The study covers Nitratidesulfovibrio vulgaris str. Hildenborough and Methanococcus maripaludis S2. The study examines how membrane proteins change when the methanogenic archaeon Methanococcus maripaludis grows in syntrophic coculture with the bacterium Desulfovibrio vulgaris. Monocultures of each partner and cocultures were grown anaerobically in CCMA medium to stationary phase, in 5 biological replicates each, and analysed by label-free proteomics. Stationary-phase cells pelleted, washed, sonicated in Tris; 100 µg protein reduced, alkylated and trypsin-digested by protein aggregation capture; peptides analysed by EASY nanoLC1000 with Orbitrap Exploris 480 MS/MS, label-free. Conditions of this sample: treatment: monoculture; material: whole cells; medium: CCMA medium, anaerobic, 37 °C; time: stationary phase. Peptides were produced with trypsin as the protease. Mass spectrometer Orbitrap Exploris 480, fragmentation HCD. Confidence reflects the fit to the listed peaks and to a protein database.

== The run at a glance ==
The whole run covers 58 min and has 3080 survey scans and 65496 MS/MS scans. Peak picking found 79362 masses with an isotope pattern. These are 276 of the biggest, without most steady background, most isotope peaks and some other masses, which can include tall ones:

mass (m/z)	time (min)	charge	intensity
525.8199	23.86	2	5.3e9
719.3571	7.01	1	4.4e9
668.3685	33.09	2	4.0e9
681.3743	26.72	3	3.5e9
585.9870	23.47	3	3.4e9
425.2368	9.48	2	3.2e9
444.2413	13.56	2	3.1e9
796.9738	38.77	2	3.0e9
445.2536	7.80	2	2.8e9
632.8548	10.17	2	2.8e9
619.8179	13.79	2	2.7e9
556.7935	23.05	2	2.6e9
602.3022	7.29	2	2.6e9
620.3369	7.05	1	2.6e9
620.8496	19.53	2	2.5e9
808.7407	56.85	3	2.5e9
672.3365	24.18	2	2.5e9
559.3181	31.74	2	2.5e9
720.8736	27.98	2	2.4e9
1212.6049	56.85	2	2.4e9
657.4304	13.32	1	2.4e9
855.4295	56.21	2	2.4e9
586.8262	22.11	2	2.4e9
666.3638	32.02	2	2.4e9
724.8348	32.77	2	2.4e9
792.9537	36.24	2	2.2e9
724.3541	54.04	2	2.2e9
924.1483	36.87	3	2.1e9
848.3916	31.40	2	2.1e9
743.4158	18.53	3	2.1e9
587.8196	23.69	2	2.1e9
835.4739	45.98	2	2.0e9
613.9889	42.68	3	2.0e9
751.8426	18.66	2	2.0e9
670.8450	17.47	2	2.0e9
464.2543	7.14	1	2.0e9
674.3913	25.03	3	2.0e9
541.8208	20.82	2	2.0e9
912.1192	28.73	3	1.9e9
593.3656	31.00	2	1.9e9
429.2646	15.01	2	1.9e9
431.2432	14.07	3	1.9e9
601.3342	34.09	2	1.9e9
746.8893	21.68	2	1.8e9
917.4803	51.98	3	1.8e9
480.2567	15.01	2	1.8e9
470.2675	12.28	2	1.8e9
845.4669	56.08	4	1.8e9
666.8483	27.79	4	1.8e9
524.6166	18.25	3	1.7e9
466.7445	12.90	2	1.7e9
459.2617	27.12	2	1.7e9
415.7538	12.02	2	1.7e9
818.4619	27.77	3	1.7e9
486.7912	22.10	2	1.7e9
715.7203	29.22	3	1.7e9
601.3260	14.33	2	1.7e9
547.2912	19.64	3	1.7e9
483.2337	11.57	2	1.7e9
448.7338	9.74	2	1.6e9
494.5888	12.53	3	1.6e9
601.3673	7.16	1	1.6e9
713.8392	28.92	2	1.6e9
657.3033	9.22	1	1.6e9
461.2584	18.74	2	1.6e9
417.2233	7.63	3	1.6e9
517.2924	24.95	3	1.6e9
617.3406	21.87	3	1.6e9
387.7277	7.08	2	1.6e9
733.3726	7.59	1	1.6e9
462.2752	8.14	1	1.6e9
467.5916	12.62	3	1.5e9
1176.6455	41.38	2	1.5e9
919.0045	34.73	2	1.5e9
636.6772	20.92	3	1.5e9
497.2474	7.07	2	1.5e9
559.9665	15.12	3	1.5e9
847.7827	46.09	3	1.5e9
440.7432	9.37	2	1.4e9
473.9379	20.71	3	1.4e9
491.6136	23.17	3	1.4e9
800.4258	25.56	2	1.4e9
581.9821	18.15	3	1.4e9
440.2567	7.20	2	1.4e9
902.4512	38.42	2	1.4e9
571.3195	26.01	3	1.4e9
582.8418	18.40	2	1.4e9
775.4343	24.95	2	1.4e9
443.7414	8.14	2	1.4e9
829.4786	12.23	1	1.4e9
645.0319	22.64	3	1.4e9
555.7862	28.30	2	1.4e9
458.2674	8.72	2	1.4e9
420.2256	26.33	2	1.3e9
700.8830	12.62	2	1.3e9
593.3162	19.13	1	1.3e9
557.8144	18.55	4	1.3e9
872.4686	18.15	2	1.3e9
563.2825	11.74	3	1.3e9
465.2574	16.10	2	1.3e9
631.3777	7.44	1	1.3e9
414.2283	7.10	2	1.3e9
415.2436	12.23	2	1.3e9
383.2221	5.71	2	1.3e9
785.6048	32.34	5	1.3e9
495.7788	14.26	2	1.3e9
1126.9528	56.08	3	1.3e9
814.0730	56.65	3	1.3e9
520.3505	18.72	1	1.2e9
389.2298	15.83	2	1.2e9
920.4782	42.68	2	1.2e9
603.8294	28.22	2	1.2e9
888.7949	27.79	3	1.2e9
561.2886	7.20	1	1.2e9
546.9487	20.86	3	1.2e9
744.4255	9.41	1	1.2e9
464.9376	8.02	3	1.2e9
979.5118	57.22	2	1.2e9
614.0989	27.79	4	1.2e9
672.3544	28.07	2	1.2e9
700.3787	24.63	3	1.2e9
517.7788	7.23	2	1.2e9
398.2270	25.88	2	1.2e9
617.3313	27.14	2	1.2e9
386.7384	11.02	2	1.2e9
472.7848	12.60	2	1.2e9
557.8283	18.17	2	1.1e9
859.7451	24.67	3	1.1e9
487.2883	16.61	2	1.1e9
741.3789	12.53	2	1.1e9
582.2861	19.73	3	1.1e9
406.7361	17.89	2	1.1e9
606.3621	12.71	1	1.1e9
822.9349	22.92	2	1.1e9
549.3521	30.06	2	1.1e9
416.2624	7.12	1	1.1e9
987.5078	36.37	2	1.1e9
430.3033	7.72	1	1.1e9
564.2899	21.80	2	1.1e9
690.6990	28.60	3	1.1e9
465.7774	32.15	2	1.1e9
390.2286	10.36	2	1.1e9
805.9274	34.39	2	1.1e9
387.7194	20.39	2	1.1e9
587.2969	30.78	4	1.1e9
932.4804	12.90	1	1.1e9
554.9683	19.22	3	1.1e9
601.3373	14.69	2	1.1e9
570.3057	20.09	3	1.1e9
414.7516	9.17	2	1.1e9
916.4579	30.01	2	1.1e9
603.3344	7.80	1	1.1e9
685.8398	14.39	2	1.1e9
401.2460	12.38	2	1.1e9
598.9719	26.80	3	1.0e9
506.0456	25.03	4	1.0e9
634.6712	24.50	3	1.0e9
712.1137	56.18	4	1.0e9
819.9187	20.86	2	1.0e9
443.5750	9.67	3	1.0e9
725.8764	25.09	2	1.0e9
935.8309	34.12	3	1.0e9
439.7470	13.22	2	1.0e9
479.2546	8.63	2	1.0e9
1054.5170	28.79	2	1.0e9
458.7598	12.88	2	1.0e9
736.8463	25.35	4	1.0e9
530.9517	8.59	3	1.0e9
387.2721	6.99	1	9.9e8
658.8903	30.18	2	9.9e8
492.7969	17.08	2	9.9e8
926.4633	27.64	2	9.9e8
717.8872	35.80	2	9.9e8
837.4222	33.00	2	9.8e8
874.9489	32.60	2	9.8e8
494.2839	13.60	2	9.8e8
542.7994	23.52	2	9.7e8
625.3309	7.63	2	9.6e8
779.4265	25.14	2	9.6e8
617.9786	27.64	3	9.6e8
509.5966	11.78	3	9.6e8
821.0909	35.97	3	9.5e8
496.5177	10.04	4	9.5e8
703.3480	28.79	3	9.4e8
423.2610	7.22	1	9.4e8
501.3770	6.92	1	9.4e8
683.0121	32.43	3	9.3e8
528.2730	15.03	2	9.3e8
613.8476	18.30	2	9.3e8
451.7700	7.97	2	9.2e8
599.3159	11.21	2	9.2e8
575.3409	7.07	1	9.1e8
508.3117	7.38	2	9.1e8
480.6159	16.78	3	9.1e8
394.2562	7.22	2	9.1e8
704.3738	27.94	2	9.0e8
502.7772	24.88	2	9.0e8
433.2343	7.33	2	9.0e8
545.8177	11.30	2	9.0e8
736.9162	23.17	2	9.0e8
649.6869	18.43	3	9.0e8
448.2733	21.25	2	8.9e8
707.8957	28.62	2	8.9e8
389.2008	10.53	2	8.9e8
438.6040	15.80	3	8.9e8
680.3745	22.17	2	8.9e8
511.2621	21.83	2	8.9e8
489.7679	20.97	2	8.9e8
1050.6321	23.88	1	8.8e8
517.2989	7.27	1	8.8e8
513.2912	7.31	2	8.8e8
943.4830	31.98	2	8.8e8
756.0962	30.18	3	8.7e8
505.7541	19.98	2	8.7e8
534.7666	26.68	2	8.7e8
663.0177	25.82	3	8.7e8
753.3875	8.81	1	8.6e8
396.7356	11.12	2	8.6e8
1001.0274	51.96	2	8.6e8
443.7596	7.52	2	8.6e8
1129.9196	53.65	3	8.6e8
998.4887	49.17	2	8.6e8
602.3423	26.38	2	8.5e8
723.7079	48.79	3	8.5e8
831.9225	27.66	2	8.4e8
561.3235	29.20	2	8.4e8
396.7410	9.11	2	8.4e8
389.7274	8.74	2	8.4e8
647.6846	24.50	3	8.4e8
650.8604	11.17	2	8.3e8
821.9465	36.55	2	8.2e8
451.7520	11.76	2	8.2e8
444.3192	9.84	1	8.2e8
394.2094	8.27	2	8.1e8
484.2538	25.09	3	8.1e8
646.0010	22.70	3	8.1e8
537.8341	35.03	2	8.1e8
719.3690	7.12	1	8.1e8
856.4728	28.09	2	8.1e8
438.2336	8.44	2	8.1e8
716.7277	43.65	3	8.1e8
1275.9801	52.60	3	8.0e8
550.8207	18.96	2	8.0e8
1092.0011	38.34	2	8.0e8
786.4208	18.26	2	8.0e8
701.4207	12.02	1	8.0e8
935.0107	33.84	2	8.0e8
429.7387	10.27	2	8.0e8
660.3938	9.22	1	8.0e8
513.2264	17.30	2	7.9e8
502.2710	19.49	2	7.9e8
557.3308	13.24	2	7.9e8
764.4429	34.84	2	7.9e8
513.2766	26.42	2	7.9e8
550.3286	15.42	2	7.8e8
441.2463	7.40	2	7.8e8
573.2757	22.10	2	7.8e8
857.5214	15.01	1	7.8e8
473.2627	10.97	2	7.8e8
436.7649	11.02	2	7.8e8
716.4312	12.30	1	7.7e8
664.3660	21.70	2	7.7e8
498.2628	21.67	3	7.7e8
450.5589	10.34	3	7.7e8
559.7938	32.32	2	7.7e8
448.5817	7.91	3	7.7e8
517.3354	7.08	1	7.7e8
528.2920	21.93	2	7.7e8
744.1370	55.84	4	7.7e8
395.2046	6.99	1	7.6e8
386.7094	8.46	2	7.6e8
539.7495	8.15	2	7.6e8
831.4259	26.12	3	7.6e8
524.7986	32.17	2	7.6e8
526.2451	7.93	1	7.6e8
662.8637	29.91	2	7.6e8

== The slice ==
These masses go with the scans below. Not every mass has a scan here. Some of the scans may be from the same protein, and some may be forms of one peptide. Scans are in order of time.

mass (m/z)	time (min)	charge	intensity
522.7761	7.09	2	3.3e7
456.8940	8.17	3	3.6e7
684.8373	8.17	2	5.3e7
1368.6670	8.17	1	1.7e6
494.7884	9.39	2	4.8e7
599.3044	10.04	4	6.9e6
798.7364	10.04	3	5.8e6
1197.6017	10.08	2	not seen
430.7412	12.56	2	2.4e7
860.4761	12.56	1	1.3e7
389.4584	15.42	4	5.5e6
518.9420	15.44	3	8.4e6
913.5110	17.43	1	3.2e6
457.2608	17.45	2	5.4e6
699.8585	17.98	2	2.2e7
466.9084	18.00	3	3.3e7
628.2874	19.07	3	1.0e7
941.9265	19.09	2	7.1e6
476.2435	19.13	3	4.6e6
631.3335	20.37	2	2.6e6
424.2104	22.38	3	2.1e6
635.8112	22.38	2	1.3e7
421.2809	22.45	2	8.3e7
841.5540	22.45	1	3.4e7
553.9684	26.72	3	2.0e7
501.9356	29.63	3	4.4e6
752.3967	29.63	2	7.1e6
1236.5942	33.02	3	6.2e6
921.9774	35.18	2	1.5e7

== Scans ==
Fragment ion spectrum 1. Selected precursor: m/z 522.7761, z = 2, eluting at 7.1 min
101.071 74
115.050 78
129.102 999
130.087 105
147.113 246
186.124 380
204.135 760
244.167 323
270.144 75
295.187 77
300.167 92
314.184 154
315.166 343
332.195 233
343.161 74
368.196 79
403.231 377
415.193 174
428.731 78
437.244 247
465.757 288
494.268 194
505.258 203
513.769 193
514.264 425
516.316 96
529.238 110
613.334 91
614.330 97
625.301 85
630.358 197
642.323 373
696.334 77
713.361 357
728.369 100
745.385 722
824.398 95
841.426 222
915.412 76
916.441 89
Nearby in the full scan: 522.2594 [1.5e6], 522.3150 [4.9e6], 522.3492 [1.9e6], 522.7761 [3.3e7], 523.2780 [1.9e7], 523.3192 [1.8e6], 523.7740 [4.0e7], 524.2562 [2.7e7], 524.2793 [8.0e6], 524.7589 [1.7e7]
ID: GGGKDNLAQGK
Assignment confidence: very high, 99%
Protein: Alanine--tRNA ligase (alaS, P61710)
Marked peaks: imm(Q) 101.071, b2 115.050, y1-H2O 129.102, y1-NH3 130.087, y1 147.113, y2-H2O 186.124, y2 204.135, b4 300.167, y3-H2O 314.184, y3-NH3 315.166, y3 332.195, int(DNL) 343.161, y4 403.231, b5 415.193, y8-NH3²⁺ 428.731, y8²⁺ 437.244, y9²⁺ 465.757, y10²⁺ 494.268, p-H2O²⁺ 513.769, p-NH3²⁺ 514.264, y5 516.316, b6 529.238, y6-NH3 613.334, a7 614.330, b7-NH3 625.301, y6 630.358, b7 642.323, b8-NH3 696.334, b8 713.361, y7-NH3 728.369, y7 745.385, b9-NH3 824.398, b9 841.426

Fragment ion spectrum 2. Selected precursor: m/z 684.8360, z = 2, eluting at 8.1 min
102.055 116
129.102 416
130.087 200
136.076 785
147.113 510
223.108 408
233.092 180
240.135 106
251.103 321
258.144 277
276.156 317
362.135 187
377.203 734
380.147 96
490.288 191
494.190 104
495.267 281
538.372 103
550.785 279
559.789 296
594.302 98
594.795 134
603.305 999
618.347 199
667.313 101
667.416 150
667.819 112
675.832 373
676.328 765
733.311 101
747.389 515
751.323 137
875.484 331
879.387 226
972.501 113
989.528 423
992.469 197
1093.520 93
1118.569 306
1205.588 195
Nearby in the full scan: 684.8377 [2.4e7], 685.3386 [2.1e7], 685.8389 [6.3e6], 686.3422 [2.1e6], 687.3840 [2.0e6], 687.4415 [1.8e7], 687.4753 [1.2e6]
ID: YSENKEQITEK
Assignment confidence: very high, 99%
Protein: Alanine--tRNA ligase (alaS, P61710)
Marked peaks: imm(E) 102.055, y1-H2O 129.102, y1-NH3 130.087, imm(Y) 136.076, y1 147.113, a2 223.108, b2-H2O 233.092, b2 251.103, y2-H2O 258.144, y2 276.156, b3-H2O 362.135, y3 377.203, b3 380.147, y4 490.288, b4 494.190, y8²⁺ 495.267, y9-H2O²⁺ 550.785, y9²⁺ 559.789, y10-H2O²⁺ 594.302, y10-NH3²⁺ 594.795, y10²⁺ 603.305, y5 618.347, p-H2O²⁺ 675.832, p-NH3²⁺ 676.328, b6-H2O 733.311, y6 747.389, b6 751.323, y7 875.484, b7 879.387, y8-NH3 972.501, y8 989.528, b8 992.469, b9 1093.520, y9 1118.569

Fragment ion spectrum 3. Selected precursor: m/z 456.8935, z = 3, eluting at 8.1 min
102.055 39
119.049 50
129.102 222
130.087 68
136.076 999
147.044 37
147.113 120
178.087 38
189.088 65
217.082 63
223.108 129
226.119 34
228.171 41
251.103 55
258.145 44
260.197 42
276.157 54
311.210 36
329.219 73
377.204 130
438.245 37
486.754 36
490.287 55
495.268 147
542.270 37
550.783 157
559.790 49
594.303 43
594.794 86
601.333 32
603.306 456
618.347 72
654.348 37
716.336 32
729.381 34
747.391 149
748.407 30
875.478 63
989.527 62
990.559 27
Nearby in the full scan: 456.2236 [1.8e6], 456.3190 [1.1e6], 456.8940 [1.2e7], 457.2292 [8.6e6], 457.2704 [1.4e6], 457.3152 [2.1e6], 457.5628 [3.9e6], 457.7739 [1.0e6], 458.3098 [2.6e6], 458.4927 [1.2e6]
The same neutral mass as scan 2, at another charge and at about the same time. Recurring here: scan 2's y4, y5, y6, y7, y8, y8²⁺, y9²⁺ and y10²⁺.
ID: YSENKEQITEK
Assignment confidence: very high, 99%
Protein: Alanine--tRNA ligase (alaS, P61710)
Marked peaks: imm(E) 102.055, y1-H2O 129.102, y1-NH3 130.087, imm(Y) 136.076, y1 147.113, int(SE-CO) 189.088, int(SE) 217.082, a2 223.108, b2 251.103, y2-H2O 258.145, y2 276.157, y3 377.204, y7²⁺ 438.245, y8-NH3²⁺ 486.754, y4 490.287, y8²⁺ 495.268, y9-H2O²⁺ 550.783, y9²⁺ 559.790, y10-H2O²⁺ 594.303, y10-NH3²⁺ 594.794, y10²⁺ 603.306, y5 618.347, y6-H2O 729.381, y6 747.391, y7 875.478, y8 989.527

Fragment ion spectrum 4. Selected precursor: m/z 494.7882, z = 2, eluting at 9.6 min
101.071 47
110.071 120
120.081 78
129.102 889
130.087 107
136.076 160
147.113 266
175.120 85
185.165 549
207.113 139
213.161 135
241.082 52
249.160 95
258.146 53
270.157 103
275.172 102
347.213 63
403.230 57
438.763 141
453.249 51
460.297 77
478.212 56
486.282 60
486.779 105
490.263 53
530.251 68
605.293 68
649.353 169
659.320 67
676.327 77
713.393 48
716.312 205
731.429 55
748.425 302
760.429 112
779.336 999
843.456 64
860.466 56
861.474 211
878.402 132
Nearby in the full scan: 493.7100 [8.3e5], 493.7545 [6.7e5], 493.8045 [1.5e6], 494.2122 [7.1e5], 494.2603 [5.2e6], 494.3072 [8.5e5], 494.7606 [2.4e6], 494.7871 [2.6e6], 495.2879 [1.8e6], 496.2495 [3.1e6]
ID: KTIEELQK
Assignment confidence: high, 90%
Protein: Alanine--tRNA ligase (alaS, P61710)
Marked peaks: imm(Q) 101.071, y1-H2O 129.102, y1-NH3 130.087, y1 147.113, y2-NH3 258.146, y2 275.172, p-NH3²⁺ 486.282, y7-NH3 843.456, y7 860.466

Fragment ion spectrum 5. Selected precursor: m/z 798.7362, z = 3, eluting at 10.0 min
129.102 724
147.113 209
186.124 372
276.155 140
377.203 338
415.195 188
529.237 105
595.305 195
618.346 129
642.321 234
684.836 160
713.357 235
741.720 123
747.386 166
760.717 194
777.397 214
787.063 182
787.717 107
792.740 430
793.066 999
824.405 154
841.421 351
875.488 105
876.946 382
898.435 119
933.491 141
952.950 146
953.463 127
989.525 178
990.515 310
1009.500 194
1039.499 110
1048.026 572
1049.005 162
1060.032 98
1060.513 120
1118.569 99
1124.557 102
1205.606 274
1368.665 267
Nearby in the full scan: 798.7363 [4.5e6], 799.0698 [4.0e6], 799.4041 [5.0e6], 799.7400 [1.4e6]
Compared with scan 3, this peptide measures about 1025.53 Da heavier. Shared peaks include scan 3's y1, y2, y3, y5, y6, y7 and y8.
ID: GGGKDNLAQGKYSENKEQITEK
Assignment confidence: very high, 99%
Protein: Alanine--tRNA ligase (alaS, P61710)
Marked peaks: y1-H2O 129.102, y1 147.113, int(GK) 186.124, y2 276.155, y3 377.203, b5 415.195, b6 529.237, b12²⁺ 595.305, y5 618.346, b7 642.321, y11²⁺ 684.836, b8 713.357, y6 747.386, y20³⁺ 760.717, y13²⁺ 777.397, p-H2O³⁺ 792.740, p-NH3³⁺ 793.066, b16²⁺ 824.405, b9 841.421, y7 875.488, y15²⁺ 876.946, b10 898.435, y16²⁺ 933.491, b18²⁺ 952.950, y8 989.525, y17²⁺ 990.515, b19²⁺ 1009.500, y18-NH3²⁺ 1039.499, y18²⁺ 1048.026, b20²⁺ 1060.032, y9 1118.569, b21²⁺ 1124.557, y10 1205.606, y11 1368.665

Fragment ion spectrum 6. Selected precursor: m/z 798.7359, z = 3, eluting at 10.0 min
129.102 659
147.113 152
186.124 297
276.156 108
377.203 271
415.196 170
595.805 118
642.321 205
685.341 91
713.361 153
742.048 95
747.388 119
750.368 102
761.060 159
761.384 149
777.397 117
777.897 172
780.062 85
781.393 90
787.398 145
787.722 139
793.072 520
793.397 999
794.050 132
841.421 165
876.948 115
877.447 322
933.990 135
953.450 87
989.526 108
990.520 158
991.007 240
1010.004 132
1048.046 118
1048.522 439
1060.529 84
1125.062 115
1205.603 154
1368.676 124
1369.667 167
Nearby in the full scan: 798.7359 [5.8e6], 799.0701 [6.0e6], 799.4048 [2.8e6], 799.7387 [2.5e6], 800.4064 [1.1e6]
The same precursor as scan 5 and at about the same time. Recurring here: that scan's y3, y6, y8, y10, y11, y13²⁺, y15²⁺ and y17²⁺.
ID: GGGKDNLAQGKYSENKEQITEK
Assignment confidence: very high, 99%
Protein: Alanine--tRNA ligase (alaS, P61710)
Marked peaks: y1-H2O 129.102, y1 147.113, y2 276.156, y3 377.203, b5 415.196, b7 642.321, b8 713.361, y6 747.388, y13²⁺ 777.397, y13²⁺ iso1 777.897, p-NH3³⁺ 793.072, b9 841.421, y15²⁺ 876.948, y8 989.526, y17²⁺ 990.520, y10 1205.603, y11 1368.676

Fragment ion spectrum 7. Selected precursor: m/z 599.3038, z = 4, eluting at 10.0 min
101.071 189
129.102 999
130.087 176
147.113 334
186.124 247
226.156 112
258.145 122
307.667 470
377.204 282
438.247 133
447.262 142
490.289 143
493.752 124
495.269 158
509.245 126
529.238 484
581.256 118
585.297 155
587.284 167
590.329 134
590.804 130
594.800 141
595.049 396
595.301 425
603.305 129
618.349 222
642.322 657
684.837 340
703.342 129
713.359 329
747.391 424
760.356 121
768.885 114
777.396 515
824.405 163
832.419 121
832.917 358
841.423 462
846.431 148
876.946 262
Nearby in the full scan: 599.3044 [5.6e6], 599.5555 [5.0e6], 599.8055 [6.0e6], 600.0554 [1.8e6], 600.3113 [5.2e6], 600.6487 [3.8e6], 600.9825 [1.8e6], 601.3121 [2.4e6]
The same neutral mass as scan 6, at another charge and at about the same time. The peaks in common include that scan's b7, b8, b9, y1, y3, y6, y13²⁺ and y15²⁺.
ID: GGGKDNLAQGKYSENKEQITEK
Assignment confidence: very high, 99%
Protein: Alanine--tRNA ligase (alaS, P61710)
Marked peaks: imm(Q) 101.071, y1-H2O 129.102, y1-NH3 130.087, y1 147.113, int(GK) 186.124, y2-H2O 258.145, y3 377.204, y7²⁺ 438.247, y4 490.289, y8²⁺ 495.269, b6 529.238, p-H2O⁴⁺ 594.800, p-NH3⁴⁺ 595.049, b12²⁺ 595.301, y10²⁺ 603.305, y5 618.349, b7 642.322, y11²⁺ 684.837, b14²⁺ 703.342, b8 713.359, y6 747.391, b15²⁺ 760.356, y13-NH3²⁺ 768.885, y13²⁺ 777.396, b16²⁺ 824.405, y14-H2O²⁺ 832.419, y14-NH3²⁺ 832.917, b9 841.423, y15²⁺ 876.946

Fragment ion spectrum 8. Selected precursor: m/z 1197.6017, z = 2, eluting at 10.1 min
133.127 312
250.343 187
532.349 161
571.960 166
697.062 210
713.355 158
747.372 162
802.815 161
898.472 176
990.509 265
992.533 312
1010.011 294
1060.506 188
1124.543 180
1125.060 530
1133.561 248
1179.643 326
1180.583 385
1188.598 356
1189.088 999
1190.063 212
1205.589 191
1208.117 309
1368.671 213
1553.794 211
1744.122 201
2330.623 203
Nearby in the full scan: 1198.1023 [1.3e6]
Same neutral mass as scan 5, in a different charge state and at about the same time. The peaks in common include that scan's b8, b21²⁺, y10, y11 and y17²⁺.
ID: GGGKDNLAQGKYSENKEQITEK
Assignment confidence: high, 90%
Protein: Alanine--tRNA ligase (alaS, P61710)
Marked peaks: b8 713.355, y17²⁺ 990.509, b21²⁺ 1124.543, p-H2O²⁺ 1188.598, p-NH3²⁺ 1189.088, y10 1205.589, y11 1368.671, y13 1553.794

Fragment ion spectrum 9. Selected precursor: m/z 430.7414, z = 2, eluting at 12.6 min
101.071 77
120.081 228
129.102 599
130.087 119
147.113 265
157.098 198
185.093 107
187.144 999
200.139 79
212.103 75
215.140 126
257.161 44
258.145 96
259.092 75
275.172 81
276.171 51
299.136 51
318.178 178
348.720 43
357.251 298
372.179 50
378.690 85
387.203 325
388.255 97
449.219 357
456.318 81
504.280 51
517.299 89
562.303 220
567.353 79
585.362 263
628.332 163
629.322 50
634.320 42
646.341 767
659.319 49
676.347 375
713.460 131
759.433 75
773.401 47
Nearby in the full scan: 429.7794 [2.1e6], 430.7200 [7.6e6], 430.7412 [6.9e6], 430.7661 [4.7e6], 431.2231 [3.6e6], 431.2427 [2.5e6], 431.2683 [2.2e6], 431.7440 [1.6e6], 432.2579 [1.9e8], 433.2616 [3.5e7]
ID: TIEELQK
Assignment confidence: very high, 99%
Protein: Alanine--tRNA ligase (alaS, P61710)
Marked peaks: imm(Q) 101.071, y1-H2O 129.102, y1-NH3 130.087, y1 147.113, a2 187.144, b2 215.140, y2-H2O 257.161, y2-NH3 258.145, int(EE) 259.092, y2 275.172, int(IEE) 372.179, y3 388.255, y4 517.299, y5-H2O 628.332, y5 646.341, y6 759.433
Probable second peptide in the scan: SPNIMGGGK, 2+, precursor 430.72. Ions: b2 185.093, b3 299.136, y4 318.178, y5 449.219, y6 562.303, y7 676.347, y8 773.401

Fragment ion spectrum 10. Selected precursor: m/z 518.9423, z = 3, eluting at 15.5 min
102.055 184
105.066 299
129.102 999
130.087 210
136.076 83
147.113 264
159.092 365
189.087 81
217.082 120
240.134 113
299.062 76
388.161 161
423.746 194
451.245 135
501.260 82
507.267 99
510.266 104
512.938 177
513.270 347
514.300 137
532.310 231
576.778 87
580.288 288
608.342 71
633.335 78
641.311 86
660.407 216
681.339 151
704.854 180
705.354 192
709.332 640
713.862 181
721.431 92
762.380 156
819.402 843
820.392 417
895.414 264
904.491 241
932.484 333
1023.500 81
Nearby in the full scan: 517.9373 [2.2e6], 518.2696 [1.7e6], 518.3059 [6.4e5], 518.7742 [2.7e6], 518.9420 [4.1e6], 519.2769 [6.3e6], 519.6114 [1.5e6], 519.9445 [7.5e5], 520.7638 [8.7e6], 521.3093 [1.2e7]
ID: RFFEEWKEQKK
Assignment confidence: very high, 99%
Protein: Alanine--tRNA ligase (alaS, P61710)
Marked peaks: imm(E) 102.055, y1-H2O 129.102, y1-NH3 130.087, y1 147.113, imm(W) 159.092, y6²⁺ 423.746, b3 451.245, p-H2O³⁺ 512.938, p-NH3³⁺ 513.270, y4-H2O 514.300, y4 532.310, b8²⁺ 576.778, b4 580.288, y5 660.407, a5 681.339, b10²⁺ 704.854, b10²⁺ iso1 705.354, b5 709.332, b6 895.414, b7 1023.500

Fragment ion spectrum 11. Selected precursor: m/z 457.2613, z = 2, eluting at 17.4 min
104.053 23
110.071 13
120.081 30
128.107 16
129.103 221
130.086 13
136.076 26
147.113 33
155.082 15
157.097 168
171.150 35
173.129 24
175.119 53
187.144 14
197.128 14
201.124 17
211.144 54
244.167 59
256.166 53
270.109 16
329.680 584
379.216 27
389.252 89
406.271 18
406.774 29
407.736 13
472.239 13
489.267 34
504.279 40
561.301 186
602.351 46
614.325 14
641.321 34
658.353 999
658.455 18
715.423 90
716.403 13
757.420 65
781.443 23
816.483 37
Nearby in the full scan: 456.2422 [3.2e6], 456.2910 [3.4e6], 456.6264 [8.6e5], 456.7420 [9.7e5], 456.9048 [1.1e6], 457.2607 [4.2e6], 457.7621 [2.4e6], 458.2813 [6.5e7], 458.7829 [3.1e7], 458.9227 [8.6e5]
ID: GVVPGDTLR
Assignment confidence: very high, 99%
Protein: Alanine--tRNA ligase (alaS, P61710)
Marked peaks: a2 129.103, int(PG) 155.082, b2 157.097, y1 175.119, int(VP) 197.128, b3 256.166, int(PGD) 270.109, y6²⁺ 329.680, y7²⁺ 379.216, y3 389.252, y4 504.279, y5 561.301, y6-NH3 641.321, y6 658.353, y7 757.420

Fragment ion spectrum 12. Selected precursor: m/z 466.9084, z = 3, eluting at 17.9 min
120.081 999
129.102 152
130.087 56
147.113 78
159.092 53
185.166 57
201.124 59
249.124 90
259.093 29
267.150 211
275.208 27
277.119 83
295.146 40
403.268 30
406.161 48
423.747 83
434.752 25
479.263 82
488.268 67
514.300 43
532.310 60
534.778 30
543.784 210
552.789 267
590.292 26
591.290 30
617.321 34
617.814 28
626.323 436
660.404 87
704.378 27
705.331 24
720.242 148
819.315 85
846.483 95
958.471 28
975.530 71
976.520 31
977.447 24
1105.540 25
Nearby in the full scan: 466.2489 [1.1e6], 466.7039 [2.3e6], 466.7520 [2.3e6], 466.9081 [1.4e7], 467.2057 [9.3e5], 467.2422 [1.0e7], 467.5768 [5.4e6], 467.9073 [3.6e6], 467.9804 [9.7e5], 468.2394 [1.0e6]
Relative to scan 10, this peptide measures about 156.10 Da lighter. Recurring here: scan 10's y1, y4, y5 and y6²⁺. Shifted by that mass: scan 10's b3 to 295.146 (b2 here).
ID: FFEEWKEQKK
Assignment confidence: very high, 99%
Protein: Alanine--tRNA ligase (alaS, P61710)
Marked peaks: imm(F) 120.081, y1-H2O 129.102, y1-NH3 130.087, y1 147.113, imm(W) 159.092, int(FE-CO) 249.124, int(EE) 259.093, a2 267.150, y2 275.208, int(FE) 277.119, b2 295.146, y3 403.268, int(FEE) 406.161, y6²⁺ 423.747, y7-H2O²⁺ 479.263, y7²⁺ 488.268, y4-H2O 514.300, y4 532.310, y8-H2O²⁺ 543.784, y8²⁺ 552.789, y9-H2O²⁺ 617.321, y9-NH3²⁺ 617.814, y9²⁺ 626.323, y5 660.404, y6 846.483, y7 975.530

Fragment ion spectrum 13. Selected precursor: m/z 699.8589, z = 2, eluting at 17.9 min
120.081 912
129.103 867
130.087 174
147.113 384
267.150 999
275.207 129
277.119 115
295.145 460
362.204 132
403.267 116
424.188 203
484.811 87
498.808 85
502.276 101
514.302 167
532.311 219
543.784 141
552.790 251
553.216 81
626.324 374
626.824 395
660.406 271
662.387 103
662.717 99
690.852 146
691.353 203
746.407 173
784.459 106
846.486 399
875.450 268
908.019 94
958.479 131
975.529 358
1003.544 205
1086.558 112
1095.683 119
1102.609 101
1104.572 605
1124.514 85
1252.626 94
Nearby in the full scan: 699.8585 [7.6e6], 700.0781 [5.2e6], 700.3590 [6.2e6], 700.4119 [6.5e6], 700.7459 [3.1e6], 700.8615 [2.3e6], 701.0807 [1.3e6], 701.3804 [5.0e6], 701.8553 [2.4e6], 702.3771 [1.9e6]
Same neutral mass as scan 12, at another charge and at about the same time. The peaks in common include scan 12's y2, y3, y4, y5, y6, y7, y8²⁺ and y9²⁺.
ID: FFEEWKEQKK
Assignment confidence: very high, 99%
Protein: Alanine--tRNA ligase (alaS, P61710)
Marked peaks: imm(F) 120.081, y1-H2O 129.103, y1-NH3 130.087, y1 147.113, a2 267.150, y2 275.207, int(FE) 277.119, b2 295.145, y3 403.267, b3 424.188, y4-H2O 514.302, y4 532.311, y8-H2O²⁺ 543.784, y8²⁺ 552.790, y9²⁺ 626.324, y9²⁺ iso1 626.824, y5 660.406, p-H2O²⁺ 690.852, p-H2O²⁺ iso1 691.353, y6 846.486, y7 975.529, y8-H2O 1086.558, y8 1104.572, b8 1124.514
Probable second peptide in the scan: IGIKEDKIVVKEGEVVSQK, 3+, precursor 700.08. Ions: y3 362.204, y7 746.407, b7 784.459, y8 875.450, y9 1003.544, b10 1095.683, y10 1102.609

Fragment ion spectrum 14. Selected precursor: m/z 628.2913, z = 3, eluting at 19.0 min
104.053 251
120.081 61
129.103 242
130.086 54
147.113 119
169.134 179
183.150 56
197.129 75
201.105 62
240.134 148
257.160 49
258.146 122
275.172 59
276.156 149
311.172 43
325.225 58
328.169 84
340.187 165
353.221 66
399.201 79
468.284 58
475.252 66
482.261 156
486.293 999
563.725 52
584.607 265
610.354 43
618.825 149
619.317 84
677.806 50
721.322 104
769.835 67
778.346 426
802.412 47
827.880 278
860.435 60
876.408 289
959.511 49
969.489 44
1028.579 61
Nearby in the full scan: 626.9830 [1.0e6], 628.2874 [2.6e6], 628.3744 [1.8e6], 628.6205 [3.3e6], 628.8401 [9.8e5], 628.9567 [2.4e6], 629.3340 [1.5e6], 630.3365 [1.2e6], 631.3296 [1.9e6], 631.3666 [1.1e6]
ID: MPVNSTFMDRNDAEQK
Assignment confidence: very high, 99%
Protein: Alanine--tRNA ligase (alaS, P61710)
Marked peaks: imm(M) 104.053, imm(F) 120.081, y1-H2O 129.103, y1-NH3 130.086, y1 147.113, a2 201.105, y2-H2O 257.160, y2-NH3 258.146, y2 275.172, int(PVN) 311.172, b3 328.169, y4 475.252, y15³⁺ 584.607, y11²⁺ 677.806, y12²⁺ 721.322, y13-NH3²⁺ 769.835, y13²⁺ 778.346, y14²⁺ 827.880, y15²⁺ 876.408

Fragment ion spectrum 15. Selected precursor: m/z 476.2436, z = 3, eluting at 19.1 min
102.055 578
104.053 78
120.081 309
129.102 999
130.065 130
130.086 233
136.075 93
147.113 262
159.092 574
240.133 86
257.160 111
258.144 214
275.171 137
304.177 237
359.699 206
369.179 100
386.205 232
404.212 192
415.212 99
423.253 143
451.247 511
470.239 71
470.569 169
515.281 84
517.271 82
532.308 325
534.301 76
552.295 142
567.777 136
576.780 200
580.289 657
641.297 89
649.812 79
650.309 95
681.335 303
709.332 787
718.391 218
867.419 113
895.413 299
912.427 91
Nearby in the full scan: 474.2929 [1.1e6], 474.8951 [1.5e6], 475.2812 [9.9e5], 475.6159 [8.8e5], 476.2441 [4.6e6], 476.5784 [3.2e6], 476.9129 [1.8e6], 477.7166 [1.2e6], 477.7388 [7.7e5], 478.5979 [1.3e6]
Against scan 10, this peptide measures about 128.10 Da lighter. Shared peaks include that scan's b3, b4, b5, b6, b8²⁺ and y1. Moved by the same mass, divided by the ion's charge: that scan's y4 to 404.212 (y3 here), y5 to 532.308 (y4 here), y6²⁺ to 359.699 (y5²⁺ here).
ID: RFFEEWKEQK
Assignment confidence: very high, 99%
Protein: Alanine--tRNA ligase (alaS, P61710)
Marked peaks: imm(E) 102.055, imm(F) 120.081, y1-H2O 129.102, y1-NH3 130.086, y1 147.113, imm(W) 159.092, y2-H2O 257.160, y2-NH3 258.144, y2 275.171, b2 304.177, y5²⁺ 359.699, y3-H2O 386.205, y3 404.212, y6-H2O²⁺ 415.212, a3 423.253, b3 451.247, p-H2O³⁺ 470.239, p-NH3³⁺ 470.569, y4-NH3 515.281, y4 532.308, a4 552.295, b8-H2O²⁺ 567.777, b8²⁺ 576.780, b4 580.289, a5 681.335, b5 709.332, y5 718.391, a6 867.419, b6 895.413

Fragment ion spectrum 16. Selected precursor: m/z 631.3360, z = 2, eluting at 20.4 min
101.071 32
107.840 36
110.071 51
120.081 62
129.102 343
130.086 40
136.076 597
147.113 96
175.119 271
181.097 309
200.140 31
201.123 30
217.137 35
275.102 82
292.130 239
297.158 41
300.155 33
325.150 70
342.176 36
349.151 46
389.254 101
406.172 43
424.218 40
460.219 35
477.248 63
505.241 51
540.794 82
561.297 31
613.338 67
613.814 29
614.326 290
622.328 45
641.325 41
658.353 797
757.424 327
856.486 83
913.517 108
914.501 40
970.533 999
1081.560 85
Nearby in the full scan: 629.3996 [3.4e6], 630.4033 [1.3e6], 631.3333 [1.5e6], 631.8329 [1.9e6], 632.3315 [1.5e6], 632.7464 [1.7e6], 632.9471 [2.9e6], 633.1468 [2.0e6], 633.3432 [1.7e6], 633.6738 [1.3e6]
Relative to scan 11, this peptide measures about 348.15 Da heavier. The peaks in common include that scan's y1, y3, y5, y6 and y7. Moved by the same mass: scan 11's b2 to 505.241 (b5 here).
ID: YQGGVVPGDTLR
Assignment confidence: very high, 99%
Protein: Alanine--tRNA ligase (alaS, P61710)
Marked peaks: imm(Q) 101.071, imm(Y) 136.076, y1 175.119, b2-NH3 275.102, b2 292.130, int(QGGV) 342.176, b3 349.151, y3 389.254, b4 406.172, a5 477.248, b5 505.241, y11-H2O²⁺ 540.794, y5 561.297, p-H2O²⁺ 622.328, y6-NH3 641.325, y6 658.353, y7 757.424, y8 856.486, y9 913.517, y10 970.533, y11-NH3 1081.560

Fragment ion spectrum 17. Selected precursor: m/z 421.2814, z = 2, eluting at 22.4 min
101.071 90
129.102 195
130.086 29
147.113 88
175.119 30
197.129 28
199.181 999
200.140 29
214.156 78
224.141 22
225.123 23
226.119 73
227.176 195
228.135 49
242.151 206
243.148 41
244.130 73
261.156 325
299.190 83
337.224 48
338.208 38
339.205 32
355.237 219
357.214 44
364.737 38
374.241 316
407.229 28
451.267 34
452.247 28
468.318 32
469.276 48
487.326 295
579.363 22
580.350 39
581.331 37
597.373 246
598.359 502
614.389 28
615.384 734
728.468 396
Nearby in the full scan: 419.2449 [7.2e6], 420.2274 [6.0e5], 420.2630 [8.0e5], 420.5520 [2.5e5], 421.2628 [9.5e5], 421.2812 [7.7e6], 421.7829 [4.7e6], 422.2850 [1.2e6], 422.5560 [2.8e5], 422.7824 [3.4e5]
ID: IIQILNK
Assignment confidence: very high, 99%
Protein: Alanine--tRNA ligase (alaS, P61710)
Marked peaks: imm(Q) 101.071, y1-H2O 129.102, y1-NH3 130.086, y1 147.113, a2 199.181, int(LN-CO) 200.140, int(IQ-CO) 214.156, b2 227.176, int(LN) 228.135, int(IQ) 242.151, y2-H2O 243.148, y2-NH3 244.130, y2 261.156, b3-H2O 337.224, b3-NH3 338.208, b3 355.237, y3-NH3 357.214, y6²⁺ 364.737, y3 374.241, b4 468.318, int(QILN) 469.276, y4 487.326, y5-NH3 598.359, y5 615.384, y6 728.468

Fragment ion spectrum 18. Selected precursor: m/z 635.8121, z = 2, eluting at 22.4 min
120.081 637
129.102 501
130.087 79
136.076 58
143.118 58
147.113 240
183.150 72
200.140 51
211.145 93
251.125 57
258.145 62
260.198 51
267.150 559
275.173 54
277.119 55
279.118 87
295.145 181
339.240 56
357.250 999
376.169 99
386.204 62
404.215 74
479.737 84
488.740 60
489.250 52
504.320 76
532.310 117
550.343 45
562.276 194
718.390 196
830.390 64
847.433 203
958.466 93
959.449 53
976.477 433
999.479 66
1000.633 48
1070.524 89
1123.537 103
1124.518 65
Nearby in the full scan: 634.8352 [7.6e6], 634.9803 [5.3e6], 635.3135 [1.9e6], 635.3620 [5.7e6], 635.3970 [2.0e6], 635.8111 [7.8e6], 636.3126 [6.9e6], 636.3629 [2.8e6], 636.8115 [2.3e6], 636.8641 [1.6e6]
Compared with scan 13, the neutral mass is about 128.09 Da lighter. The peaks in common include scan 13's b2 and y1. Moved by the same mass: that scan's y3 to 275.173 (y2 here), y4 to 404.215 (y3 here), y5 to 532.310 (y4 here), y6 to 718.390 (y5 here), y7 to 847.433 (y6 here).
ID: FFEEWKEQK
Assignment confidence: very high, 99%
Protein: Alanine--tRNA ligase (alaS, P61710)
Marked peaks: imm(F) 120.081, y1-H2O 129.102, y1-NH3 130.087, y1 147.113, y2-NH3 258.145, a2 267.150, y2 275.173, int(FE) 277.119, b2 295.145, y3-H2O 386.204, y3 404.215, y7-H2O²⁺ 479.737, y7²⁺ 488.740, y4 532.310, y8²⁺ 562.276, y5 718.390, y6 847.433, y7-H2O 958.466, y7-NH3 959.449, y7 976.477, y8 1123.537

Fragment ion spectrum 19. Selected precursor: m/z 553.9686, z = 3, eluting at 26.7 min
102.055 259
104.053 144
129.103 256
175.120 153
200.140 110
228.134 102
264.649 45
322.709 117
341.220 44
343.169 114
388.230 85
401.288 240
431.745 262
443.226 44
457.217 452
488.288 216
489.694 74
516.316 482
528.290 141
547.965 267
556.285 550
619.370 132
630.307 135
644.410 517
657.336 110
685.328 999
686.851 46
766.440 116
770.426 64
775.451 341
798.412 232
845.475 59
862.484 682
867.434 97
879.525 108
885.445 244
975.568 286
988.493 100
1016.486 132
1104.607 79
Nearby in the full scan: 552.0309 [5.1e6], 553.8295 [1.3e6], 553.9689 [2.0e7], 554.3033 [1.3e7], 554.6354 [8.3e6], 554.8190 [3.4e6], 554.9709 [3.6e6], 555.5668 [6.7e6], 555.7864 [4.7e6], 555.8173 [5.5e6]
ID: RGENVELSMKDLIR
Assignment confidence: low, 50%
Lower-ranked matches: RGENVEISMKDLIR, low, 50%
Protein: Alanine--tRNA ligase (alaS, P61710)
Marked peaks, taking the likeliest candidate: imm(E) 102.055, imm(M) 104.053, y1 175.120, y5²⁺ 322.709, y6²⁺ 388.230, y3 401.288, y7²⁺ 431.745, b8²⁺ 443.226, b4 457.217, y8²⁺ 488.288, y4 516.316, a5 528.290, p-H2O³⁺ 547.965, b5 556.285, b11²⁺ 630.307, y5 644.410, a6 657.336, b6 685.328, b12²⁺ 686.851, y6 775.451, b7 798.412, y7 862.484, b8-H2O 867.434, b8 885.445, y8 975.568, a9 988.493, b9 1016.486, y9 1104.607

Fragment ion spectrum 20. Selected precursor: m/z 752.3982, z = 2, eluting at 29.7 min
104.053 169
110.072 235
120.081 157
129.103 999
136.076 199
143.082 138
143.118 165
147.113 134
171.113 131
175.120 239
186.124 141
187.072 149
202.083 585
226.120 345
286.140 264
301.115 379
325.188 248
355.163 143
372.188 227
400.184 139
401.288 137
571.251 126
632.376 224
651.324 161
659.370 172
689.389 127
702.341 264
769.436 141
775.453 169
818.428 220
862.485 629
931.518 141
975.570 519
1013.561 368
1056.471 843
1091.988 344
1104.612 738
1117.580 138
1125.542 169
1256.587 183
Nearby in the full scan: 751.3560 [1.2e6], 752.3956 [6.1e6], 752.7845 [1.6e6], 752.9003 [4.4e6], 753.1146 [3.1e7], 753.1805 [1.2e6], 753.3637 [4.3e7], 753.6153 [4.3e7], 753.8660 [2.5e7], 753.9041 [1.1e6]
ID: GENVELSMKDLIR
Assignment confidence: low, 50%
Lower-ranked matches: GENVEISMKDLIR, low, 50%
Protein: Alanine--tRNA ligase (alaS, P61710)
Marked peaks, taking the likeliest candidate: imm(M) 104.053, y1 175.120, b2 187.072, b3 301.115, a4 372.188, b4 400.184, y3 401.288, y11²⁺ 659.370, y6 775.453, y7 862.485, y8 975.570, y9 1104.612

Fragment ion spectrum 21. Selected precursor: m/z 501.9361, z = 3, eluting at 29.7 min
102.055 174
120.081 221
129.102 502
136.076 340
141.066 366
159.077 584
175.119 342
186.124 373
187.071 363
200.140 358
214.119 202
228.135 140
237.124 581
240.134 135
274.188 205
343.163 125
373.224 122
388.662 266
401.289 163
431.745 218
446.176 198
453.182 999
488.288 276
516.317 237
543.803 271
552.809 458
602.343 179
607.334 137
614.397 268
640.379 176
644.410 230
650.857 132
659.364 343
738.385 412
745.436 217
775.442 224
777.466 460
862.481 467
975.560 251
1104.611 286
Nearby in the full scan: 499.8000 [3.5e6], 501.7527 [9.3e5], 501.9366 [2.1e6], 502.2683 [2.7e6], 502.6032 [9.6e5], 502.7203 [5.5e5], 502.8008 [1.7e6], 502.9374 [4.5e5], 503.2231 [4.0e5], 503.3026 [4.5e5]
ID: GENVELSMKDLIR
Assignment confidence: low, 50%
Lower-ranked matches: GENVEISMKDLIR, low, 50%
Protein: Alanine--tRNA ligase (alaS, P61710)
Marked peaks, taking the likeliest candidate: imm(E) 102.055, a2 159.077, y1 175.119, int(NV-CO) 186.124, b2 187.071, int(NV) 214.119, int(ENV) 343.163, y3 401.289, y7²⁺ 431.745, y8²⁺ 488.288, y4 516.317, y9-H2O²⁺ 543.803, y9²⁺ 552.809, y10²⁺ 602.343, y5 644.410, y11-NH3²⁺ 650.857, y11²⁺ 659.364, y7 862.481, y8 975.560, y9 1104.611

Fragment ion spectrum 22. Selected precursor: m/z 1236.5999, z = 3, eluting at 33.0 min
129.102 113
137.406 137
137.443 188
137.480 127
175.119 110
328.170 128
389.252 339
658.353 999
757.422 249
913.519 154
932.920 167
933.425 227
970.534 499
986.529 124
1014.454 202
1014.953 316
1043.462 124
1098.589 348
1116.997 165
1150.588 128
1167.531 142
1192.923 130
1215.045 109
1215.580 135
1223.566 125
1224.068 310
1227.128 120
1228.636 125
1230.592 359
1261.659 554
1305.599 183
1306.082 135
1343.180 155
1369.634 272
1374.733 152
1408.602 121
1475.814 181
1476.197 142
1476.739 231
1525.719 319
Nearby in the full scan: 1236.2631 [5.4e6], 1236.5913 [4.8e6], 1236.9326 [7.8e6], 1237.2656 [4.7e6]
Relative to scan 16, this peptide measures about 2446.12 Da heavier. The peaks in common include that scan's y1, y3, y6, y7, y9 and y10.
ID: MPVNSTFMDRNDAEQ(+0.98)KYGFTIYQGGVVPGDTLR
Assignment confidence: high, 90%
Protein: Alanine--tRNA ligase (alaS, P61710)
Marked peaks: y1 175.119, b3 328.170, y3 389.252, y6 658.353, y7 757.422, y9 913.519, b16²⁺ 933.425, y10 970.534, b17²⁺ 1014.953, b18²⁺ 1043.462, y11 1098.589, b19²⁺ 1116.997, y21²⁺ 1150.588, b20²⁺ 1167.531, y32³⁺ 1192.923, b21-H2O²⁺ 1215.045, b21²⁺ 1224.068, p-H2O³⁺ 1230.592, y12 1261.659, b22²⁺ 1305.599, y24²⁺ 1343.180, b23²⁺ 1369.634, y13 1374.733, b12 1408.602, y14 1475.814, b26²⁺ 1476.197, b27²⁺ 1525.719

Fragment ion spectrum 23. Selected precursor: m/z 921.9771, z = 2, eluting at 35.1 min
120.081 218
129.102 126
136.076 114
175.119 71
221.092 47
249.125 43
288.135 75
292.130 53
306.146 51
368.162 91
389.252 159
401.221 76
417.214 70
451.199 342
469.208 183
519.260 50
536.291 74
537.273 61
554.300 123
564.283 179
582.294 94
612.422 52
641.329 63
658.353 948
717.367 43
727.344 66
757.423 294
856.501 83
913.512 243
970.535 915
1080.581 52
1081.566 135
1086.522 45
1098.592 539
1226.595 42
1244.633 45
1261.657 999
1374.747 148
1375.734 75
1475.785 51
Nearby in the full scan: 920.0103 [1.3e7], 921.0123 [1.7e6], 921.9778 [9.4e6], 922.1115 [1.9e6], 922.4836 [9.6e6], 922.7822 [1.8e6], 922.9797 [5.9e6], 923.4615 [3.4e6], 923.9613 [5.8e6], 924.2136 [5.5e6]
Relative to scan 16, the neutral mass is about 581.28 Da heavier. Shared peaks include that scan's y1, y3, y6, y7, y9 and y10. Shifted by that mass: scan 16's b5 to 1086.522 (b10 here).
ID: YGFTIYQGGVVPGDTLR
Assignment confidence: very high, 99%
Protein: Alanine--tRNA ligase (alaS, P61710)
Marked peaks: imm(F) 120.081, imm(Y) 136.076, y1 175.119, b2 221.092, int(FT) 249.125, int(GFT-H2O) 288.135, int(YQ) 292.130, int(GFT) 306.146, b3 368.162, y3 389.252, b4-H2O 451.199, b4 469.208, a5 554.300, b5-H2O 564.283, b5 582.294, y6-NH3 641.329, y6 658.353, b6-H2O 727.344, y7 757.423, y9 913.512, y10 970.535, y11-H2O 1080.581, y11-NH3 1081.566, b10 1086.522, y11 1098.592, y12-NH3 1244.633, y12 1261.657, y13 1374.747, y14 1475.785

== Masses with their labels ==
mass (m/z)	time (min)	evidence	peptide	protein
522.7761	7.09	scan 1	GGGKDNLAQGK	alaS
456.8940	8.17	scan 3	YSENKEQITEK	alaS
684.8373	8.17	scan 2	YSENKEQITEK	alaS
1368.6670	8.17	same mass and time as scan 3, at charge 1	YSENKEQITEK	alaS
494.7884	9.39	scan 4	KTIEELQK	alaS
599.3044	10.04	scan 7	GGGKDNLAQGKYSENKEQITEK	alaS
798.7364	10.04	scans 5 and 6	GGGKDNLAQGKYSENKEQITEK	alaS
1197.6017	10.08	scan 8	GGGKDNLAQGKYSENKEQITEK	alaS
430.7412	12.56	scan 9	TIEELQK	alaS
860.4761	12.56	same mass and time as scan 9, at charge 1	TIEELQK	alaS
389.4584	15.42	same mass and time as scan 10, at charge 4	RFFEEWKEQKK	alaS
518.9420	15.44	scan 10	RFFEEWKEQKK	alaS
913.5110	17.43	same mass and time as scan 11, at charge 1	GVVPGDTLR	alaS
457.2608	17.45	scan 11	GVVPGDTLR	alaS
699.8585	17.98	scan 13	FFEEWKEQKK	alaS
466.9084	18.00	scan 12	FFEEWKEQKK	alaS
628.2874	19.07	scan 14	MPVNSTFMDRNDAEQK	alaS
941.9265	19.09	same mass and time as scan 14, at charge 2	MPVNSTFMDRNDAEQK	alaS
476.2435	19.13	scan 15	RFFEEWKEQK	alaS
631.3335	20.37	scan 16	YQGGVVPGDTLR	alaS
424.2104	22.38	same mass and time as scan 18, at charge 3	FFEEWKEQK	alaS
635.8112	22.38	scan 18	FFEEWKEQK	alaS
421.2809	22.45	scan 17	IIQILNK	alaS
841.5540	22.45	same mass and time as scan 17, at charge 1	IIQILNK	alaS
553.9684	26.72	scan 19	RGENVELSMKDLIR (I or L uncertain)	alaS
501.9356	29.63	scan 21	GENVELSMKDLIR (I or L uncertain)	alaS
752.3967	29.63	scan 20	GENVELSMKDLIR (I or L uncertain)	alaS
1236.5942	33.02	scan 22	MPVNSTFMDRNDAEQ(+0.98)KYGFTIYQGGVVPGDTLR	alaS
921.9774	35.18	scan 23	YGFTIYQGGVVPGDTLR	alaS

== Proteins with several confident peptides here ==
- Scans 1, 2, 3, 4, 5, 6, 7, 8, 9, 10, 11, 12, 13, 14, 15, 16, 17, 18, 19, 20, 21, 22 and 23: 17 peptides of Alanine--tRNA ligase (alaS, P61710). These scans cover residues 656-688, 768-785, 846-859 and 864-892 of its 892 residues.